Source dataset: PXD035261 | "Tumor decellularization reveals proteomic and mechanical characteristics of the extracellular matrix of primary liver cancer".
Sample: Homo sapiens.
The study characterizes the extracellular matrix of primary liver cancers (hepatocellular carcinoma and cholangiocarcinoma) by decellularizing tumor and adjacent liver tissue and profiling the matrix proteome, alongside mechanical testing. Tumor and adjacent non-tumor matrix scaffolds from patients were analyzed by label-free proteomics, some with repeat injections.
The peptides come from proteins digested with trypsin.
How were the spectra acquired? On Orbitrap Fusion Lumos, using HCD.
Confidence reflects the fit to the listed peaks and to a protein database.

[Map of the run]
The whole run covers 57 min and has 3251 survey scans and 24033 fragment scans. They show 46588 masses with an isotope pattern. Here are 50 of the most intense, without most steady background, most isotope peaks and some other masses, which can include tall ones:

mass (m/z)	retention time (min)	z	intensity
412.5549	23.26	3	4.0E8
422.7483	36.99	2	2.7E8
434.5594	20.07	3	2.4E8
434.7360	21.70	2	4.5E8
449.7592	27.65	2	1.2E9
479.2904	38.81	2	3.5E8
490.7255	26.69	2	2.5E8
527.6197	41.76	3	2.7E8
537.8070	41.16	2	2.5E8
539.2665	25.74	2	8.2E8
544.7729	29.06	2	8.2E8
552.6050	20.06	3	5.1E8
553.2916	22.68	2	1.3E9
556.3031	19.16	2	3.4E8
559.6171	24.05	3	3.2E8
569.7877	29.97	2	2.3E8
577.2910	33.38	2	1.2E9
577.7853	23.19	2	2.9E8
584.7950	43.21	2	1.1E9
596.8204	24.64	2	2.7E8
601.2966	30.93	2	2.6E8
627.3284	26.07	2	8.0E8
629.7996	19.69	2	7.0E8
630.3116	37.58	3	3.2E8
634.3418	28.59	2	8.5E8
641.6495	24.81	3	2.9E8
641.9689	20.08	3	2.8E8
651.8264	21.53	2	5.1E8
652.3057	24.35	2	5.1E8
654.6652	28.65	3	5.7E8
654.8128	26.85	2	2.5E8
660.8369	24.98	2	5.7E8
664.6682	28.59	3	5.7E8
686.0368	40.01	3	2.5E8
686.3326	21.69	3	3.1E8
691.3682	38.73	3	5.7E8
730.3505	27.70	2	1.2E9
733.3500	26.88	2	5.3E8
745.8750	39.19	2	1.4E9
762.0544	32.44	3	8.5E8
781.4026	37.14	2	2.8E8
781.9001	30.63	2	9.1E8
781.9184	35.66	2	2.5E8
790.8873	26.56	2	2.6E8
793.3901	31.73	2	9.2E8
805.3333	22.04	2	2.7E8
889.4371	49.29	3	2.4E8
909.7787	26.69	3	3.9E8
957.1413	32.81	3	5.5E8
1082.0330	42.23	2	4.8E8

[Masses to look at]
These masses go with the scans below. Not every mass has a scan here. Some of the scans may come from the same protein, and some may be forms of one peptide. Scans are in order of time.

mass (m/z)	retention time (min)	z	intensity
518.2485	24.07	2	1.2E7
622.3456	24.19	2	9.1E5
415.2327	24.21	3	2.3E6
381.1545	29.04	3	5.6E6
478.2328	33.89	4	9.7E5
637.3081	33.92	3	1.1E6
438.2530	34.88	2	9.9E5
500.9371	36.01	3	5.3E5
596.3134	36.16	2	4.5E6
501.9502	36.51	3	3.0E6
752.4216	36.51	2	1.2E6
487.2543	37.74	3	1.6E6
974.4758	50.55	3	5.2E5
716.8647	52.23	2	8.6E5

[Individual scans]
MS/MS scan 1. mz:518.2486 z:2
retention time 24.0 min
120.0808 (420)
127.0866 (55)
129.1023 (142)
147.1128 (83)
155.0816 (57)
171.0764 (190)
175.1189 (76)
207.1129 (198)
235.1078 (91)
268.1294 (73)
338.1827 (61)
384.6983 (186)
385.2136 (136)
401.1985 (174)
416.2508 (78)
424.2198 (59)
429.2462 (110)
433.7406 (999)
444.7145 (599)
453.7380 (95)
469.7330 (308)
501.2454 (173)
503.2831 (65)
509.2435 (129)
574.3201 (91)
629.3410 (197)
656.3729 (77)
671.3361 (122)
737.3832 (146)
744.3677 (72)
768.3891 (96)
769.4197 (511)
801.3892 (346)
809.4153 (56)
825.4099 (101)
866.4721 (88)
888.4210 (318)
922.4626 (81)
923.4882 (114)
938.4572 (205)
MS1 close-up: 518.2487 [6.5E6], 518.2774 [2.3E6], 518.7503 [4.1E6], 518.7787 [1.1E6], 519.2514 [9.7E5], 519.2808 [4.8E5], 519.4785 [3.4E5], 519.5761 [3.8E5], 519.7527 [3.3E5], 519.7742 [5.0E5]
Proposed peptide: FSGDKYYR, probability 99%
From: Vitronectin (VTN, P04004)
Fragment matches: y7 2+ (444.7145); imm. F (120.0808); y6 (801.3892); y7 (888.4210); a2 (207.1129); y4 (629.3410); y6 2+ (401.1985); y3 (501.2454); p-H2O 2+ (509.2435); b2 (235.1078); y1 (175.1189); b5 2+ (268.1294); y5 (744.3677); y2 (338.1827)

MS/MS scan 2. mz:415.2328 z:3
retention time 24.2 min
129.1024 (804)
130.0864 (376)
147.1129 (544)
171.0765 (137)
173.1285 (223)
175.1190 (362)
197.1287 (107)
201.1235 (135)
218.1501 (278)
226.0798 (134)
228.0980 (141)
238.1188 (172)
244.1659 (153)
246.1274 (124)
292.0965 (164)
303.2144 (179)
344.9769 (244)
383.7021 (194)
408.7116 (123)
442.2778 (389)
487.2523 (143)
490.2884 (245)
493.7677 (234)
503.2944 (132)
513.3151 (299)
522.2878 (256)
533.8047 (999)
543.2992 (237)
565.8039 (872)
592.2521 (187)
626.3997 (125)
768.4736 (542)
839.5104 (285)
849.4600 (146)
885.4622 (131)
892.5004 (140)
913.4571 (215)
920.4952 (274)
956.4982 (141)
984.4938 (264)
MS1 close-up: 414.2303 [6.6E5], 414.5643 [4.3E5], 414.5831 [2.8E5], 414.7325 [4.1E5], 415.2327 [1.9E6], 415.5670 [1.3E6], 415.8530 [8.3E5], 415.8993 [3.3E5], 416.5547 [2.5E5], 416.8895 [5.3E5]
Proposed peptide: ISGM(ox)APRPSLAK, probability 99%
From: Vitronectin (VTN, P04004)
Fragment matches: y11-CH4SO 2+ (533.8047); y11 2+ (565.8039); y1-H2O (129.1024); y1 (147.1129); y7 (768.4736); y1-NH3 (130.0864); y8 (839.5104); y2 (218.1501); y10 2+ (522.2878); y10-CH4SO 2+ (490.2884); a2 (173.1285); b9 (913.4571); int(SGM(ox)) (292.0965); b9-CH4SO (849.4600); b2 (201.1235); a9 (885.4622)

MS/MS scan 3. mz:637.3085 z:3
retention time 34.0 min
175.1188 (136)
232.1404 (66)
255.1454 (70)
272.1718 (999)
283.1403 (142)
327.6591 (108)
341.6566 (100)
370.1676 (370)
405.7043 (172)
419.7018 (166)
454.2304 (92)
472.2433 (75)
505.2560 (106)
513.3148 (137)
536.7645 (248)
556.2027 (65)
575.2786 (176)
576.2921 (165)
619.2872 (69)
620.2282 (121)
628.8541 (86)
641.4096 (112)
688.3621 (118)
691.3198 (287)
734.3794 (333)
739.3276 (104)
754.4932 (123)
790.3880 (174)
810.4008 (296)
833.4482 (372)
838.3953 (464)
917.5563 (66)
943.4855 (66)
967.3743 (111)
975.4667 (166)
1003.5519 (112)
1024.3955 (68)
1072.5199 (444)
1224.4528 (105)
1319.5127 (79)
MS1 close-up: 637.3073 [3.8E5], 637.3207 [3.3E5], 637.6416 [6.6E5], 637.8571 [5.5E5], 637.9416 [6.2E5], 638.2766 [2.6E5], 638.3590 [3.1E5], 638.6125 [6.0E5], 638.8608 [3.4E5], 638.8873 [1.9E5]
Proposed peptide: SRDWHGVPGQVDAAMAGR, probability 99%
From: Vitronectin (VTN, P04004)
Fragment matches: b7 (838.3953); y11 (1072.5199); b6 2+ (370.1676); a7 (810.4008); y7 (691.3198); y11 2+ (536.7645); y8 (790.3880); y10 (975.4667); b7 2+ (419.7018); y6 (576.2921); int(PGQ) (283.1403); y1 (175.1188); y5 (505.2560); b6 (739.3276); b5 2+ (341.6566); y2 (232.1404)

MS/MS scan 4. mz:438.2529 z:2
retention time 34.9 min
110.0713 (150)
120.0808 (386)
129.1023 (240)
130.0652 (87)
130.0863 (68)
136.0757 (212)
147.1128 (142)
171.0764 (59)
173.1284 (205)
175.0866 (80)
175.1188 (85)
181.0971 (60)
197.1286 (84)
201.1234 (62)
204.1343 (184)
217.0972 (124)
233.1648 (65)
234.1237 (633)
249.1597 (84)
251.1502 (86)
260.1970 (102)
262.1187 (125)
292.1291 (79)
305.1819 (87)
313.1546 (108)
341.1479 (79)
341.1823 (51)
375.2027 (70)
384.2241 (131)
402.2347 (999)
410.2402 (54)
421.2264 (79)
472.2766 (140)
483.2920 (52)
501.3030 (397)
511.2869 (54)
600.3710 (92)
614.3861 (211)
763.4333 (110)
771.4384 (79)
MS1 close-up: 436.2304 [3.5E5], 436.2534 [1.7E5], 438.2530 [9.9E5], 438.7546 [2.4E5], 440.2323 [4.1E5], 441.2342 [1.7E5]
Proposed peptide: NFIVPTGK, probability 99%
From: Far upstream element-binding protein 1 (FUBP1, Q96AE4)
Fragment matches: y4 (402.2347); a2 (234.1237); y5 (501.3030); imm. F (120.0808); y1-H2O (129.1023); y6 (614.3861); y2 (204.1343); y1 (147.1128); y4-H2O (384.2241); b2 (262.1187); y3 (305.1819); int(VP) (197.1286); b3 (375.2027); y1-NH3 (130.0863); y5-H2O (483.2920)

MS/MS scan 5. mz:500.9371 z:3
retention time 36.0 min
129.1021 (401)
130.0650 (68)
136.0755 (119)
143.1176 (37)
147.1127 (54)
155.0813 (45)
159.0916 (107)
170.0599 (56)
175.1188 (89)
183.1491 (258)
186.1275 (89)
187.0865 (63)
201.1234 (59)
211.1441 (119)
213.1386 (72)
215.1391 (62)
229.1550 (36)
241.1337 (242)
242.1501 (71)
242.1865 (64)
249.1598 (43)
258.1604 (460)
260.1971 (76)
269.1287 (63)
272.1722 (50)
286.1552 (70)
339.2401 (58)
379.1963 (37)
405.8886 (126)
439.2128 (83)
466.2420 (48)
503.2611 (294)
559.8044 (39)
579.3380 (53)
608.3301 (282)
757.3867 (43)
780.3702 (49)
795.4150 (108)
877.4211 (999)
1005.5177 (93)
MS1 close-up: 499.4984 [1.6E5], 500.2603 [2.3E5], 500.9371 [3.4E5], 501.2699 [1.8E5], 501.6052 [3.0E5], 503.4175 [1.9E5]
Proposed peptide: WVPIKPGQQ(deam)GFSR, probability 55%; or WVPIKPGQ(deam)QGFSR, probability 40%
The peaks do not settle the modification site.
From: Isoform 1 of Ena/VASP-like protein (EVL, Q9UI08-2) (or a close relative)
Fragment matches, taking the likeliest candidate: y8 (877.4211); a2 (258.1604); y9 2+ (503.2611); y11 2+ (608.3301); int(PI-CO) (183.1491); y11 3+ (405.8886); int(PI) (211.1441); imm. W (159.0916); y9 (1005.5177); y1 (175.1188); y8 2+ (439.2128); b2 (286.1552); int(IK) (242.1865); int(PIK) (339.2401); y7 (780.3702); y4 (466.2420); int(PG) (155.0813); y10 2+ (559.8044)

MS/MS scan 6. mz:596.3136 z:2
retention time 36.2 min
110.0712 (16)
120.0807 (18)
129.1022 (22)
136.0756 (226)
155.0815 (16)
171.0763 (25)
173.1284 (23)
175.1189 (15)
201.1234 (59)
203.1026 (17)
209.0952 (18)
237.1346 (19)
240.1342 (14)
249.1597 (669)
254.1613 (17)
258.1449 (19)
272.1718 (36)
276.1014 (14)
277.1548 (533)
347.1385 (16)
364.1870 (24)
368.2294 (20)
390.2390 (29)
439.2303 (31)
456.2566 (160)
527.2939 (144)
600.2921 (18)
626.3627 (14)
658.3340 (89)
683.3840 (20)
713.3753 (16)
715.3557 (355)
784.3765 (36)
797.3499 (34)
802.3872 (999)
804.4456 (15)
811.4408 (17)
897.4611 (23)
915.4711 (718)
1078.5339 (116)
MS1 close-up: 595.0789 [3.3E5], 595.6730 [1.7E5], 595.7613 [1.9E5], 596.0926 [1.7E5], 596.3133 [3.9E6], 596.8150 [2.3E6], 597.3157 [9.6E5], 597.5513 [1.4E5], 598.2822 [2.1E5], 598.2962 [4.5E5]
Proposed peptide: IYISGMAPRPS, probability 99%
From: Vitronectin (VTN, P04004)
Fragment matches: y8 (802.3872); y9 (915.4711); a2 (249.1597); b2 (277.1548); y7 (715.3557); imm. Y (136.0756); y4 (456.2566); y5 (527.2939); y10 (1078.5339); y6 (658.3340); int(IS) (201.1234); y8-H2O (784.3765); y4-NH3 (439.2303); b3 (390.2390); int(YIS) (364.1870); int(IS-CO) (173.1284); y9-H2O (897.4611); int(ISG) (258.1449); y2 (203.1026); int(PR) (254.1613); int(SGMA) (347.1385); int(ISG-H2O) (240.1342); int(SGM) (276.1014)

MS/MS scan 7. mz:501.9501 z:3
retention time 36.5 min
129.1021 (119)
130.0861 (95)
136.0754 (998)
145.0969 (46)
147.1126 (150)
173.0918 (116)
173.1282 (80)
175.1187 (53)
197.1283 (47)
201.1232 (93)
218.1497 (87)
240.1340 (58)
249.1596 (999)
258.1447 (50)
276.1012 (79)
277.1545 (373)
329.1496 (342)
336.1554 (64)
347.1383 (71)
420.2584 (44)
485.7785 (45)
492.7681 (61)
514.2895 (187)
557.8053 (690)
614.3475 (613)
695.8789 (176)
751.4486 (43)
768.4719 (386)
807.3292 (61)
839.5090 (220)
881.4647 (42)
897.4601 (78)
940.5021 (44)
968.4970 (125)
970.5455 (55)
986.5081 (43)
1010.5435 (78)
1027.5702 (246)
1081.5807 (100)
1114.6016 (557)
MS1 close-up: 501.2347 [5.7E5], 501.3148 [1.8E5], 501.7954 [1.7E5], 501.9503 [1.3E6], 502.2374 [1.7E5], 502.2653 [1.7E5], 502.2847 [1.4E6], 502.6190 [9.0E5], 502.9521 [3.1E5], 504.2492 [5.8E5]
Compared with scan 6, this peptide measures about 312.22 Da heavier. Shared peaks include that scan's b2. Shifted by that mass: that scan's y4 to 768.4719 (y7 here), y5 to 839.5090 (y8 here), y6 to 970.5455 (y9 here), y7 to 1027.5702 (y10 here), y8 to 1114.6016 (y11 here).
Proposed peptide: IYISGMAPRPSLAK, probability 99%
From: Vitronectin (VTN, P04004)
Fragment matches: a2 (249.1596); imm. Y (136.0754); y11 2+ (557.8053); y12 2+ (614.3475); y11 (1114.6016); y7 (768.4719); b2 (277.1545); y10 (1027.5702); y8 (839.5090); y10 2+ (514.2895); y13 2+ (695.8789); y1 (147.1126); y1-H2O (129.1021); y1-NH3 (130.0861); y2-NH3 (201.1232); y2 (218.1497); int(SGM) (276.1012); y10-NH3 (1010.5435); int(SGMA) (347.1383); int(ISG-H2O) (240.1340); y9 (970.5455); int(ISG) (258.1447); y9 2+ (485.7785); y8 2+ (420.2584); y7-NH3 (751.4486)

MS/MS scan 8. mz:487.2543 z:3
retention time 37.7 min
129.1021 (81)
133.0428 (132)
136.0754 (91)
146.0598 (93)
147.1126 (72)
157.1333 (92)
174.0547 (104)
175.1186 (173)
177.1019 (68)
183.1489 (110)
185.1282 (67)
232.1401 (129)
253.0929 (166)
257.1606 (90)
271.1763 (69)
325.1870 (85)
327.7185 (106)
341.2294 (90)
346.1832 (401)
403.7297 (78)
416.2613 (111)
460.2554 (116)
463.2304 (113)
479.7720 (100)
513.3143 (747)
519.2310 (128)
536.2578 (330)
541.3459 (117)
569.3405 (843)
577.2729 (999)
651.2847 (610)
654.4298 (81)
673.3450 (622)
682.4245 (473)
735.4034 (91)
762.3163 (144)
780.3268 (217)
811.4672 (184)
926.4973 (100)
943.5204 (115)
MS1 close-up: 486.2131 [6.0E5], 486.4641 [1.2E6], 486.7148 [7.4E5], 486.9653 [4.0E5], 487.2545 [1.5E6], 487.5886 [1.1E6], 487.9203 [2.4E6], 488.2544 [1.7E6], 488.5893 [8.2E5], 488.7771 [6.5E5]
Proposed peptide: HDPLNPLC(cam)PGAIR, probability 99%
From: Galactose-1-phosphate uridylyltransferase (GALT, P07902)
Fragment matches: b5 (577.2729); y5 (513.3143); y6 (673.3450); y1 (175.1186); b2 (253.0929); imm. C(cam) (133.0428); b4 (463.2304); y4 (416.2613); y3-H2O (341.2294); y5 2+ (257.1606); int(PLN) (325.1870); y2-NH3 (271.1763)

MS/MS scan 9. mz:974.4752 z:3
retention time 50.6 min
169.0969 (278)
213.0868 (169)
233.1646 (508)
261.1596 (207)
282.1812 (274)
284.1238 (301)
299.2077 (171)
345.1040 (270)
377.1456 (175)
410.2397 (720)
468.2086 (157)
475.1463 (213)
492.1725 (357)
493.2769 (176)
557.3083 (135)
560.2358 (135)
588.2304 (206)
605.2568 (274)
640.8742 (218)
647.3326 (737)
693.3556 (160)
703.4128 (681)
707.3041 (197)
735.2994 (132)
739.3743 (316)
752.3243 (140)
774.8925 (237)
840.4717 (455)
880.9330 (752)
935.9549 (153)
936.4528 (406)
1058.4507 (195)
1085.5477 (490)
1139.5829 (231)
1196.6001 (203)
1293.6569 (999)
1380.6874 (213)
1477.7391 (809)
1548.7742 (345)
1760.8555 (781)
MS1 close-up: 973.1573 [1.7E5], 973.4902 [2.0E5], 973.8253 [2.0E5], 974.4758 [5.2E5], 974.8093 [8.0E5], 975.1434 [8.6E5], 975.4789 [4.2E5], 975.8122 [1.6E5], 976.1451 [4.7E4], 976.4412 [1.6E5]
Proposed peptide: LFDNDFPALQPDAPSPGPSDHPLFQAK, probability 99%
From: Galactose-1-phosphate uridylyltransferase (GALT, P07902)
Fragment matches: y12 (1293.6569); y14 (1477.7391); y17 (1760.8555); y17 2+ (880.9330); y12 2+ (647.3326); int(PALQ) (410.2397); y6 (703.4128); a2 (233.1646); y21 2+ (1085.5477); y7 (840.4717); y18-NH3 2+ (936.4528); int(FDND) (492.1725); y15 (1548.7742); y14 2+ (739.3743); int(PDA) (284.1238); int(PA) (169.0969); int(PAL) (282.1812); b5 (605.2568); int(DND) (345.1040); y15 2+ (774.8925); y10 (1139.5829); y13 (1380.6874); b2 (261.1596); b5-NH3 (588.2304); y11 (1196.6001); y4 (493.2769); int(FDN) (377.1456); int(PD) (213.0868); int(PDAPS) (468.2086); y18-H2O 2+ (935.9549); b6 (752.3243); int(PLFQA) (557.3083); b6-NH3 (735.2994)

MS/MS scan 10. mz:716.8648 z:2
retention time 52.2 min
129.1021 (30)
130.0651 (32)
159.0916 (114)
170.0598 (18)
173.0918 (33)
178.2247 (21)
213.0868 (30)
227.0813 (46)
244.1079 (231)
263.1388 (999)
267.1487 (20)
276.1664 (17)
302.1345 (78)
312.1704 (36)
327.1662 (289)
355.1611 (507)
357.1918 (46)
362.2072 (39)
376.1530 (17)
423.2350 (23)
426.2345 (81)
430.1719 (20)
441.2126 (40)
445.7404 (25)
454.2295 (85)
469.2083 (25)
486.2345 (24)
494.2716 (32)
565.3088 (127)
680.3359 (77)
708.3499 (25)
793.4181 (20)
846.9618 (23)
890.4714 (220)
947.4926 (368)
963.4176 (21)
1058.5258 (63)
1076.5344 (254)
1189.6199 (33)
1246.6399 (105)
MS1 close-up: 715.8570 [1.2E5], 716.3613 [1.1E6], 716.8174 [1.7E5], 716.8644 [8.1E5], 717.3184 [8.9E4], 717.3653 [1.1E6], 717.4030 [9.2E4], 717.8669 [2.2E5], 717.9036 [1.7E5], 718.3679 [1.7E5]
Proposed peptide: WGIEGPIDAAFTR, probability 99%
From: Vitronectin (VTN, P04004)
Fragment matches: y9 (947.4926); y10 (1076.5344); b2 (244.1079); y8 (890.4714); y5 (565.3088); imm. W (159.0916); y12 (1246.6399); y6 (680.3359); y10-H2O (1058.5258); b3 (357.1918); y11 (1189.6199); y4 (494.2716); p-NH3 2+ (708.3499); y8 2+ (445.7404); b4 (486.2345); y3 (423.2350); y7 (793.4181); y2 (276.1664)

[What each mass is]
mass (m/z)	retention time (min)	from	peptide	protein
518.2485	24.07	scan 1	FSGDKYYR	VTN
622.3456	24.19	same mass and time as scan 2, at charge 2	ISGM(ox)APRPSLAK	VTN
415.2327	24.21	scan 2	ISGM(ox)APRPSLAK	VTN
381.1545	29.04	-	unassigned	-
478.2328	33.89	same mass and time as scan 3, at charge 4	SRDWHGVPGQVDAAMAGR	VTN
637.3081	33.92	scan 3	SRDWHGVPGQVDAAMAGR	VTN
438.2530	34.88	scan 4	NFIVPTGK	FUBP1
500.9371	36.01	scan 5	WVPIKPGQQ(deam)GFSR (site uncertain)	EVL (or a close relative)
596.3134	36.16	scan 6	IYISGMAPRPS	VTN
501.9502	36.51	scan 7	IYISGMAPRPSLAK	VTN
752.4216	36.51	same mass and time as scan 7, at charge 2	IYISGMAPRPSLAK	VTN
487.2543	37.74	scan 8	HDPLNPLC(cam)PGAIR	GALT
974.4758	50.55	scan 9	LFDNDFPALQPDAPSPGPSDHPLFQAK	GALT
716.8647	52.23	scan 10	WGIEGPIDAAFTR	VTN

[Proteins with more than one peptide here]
- Scans 1, 2, 3, 6, 7 and 10: 6 peptides of Vitronectin (VTN, P04004). These scans cover residues 200-212, 336-367 and 439-446 of its 478 residues.
- Scans 8 and 9: 2 peptides of Galactose-1-phosphate uridylyltransferase (GALT, P07902). These scans cover residues 68-80 and 94-120 of its 379 residues.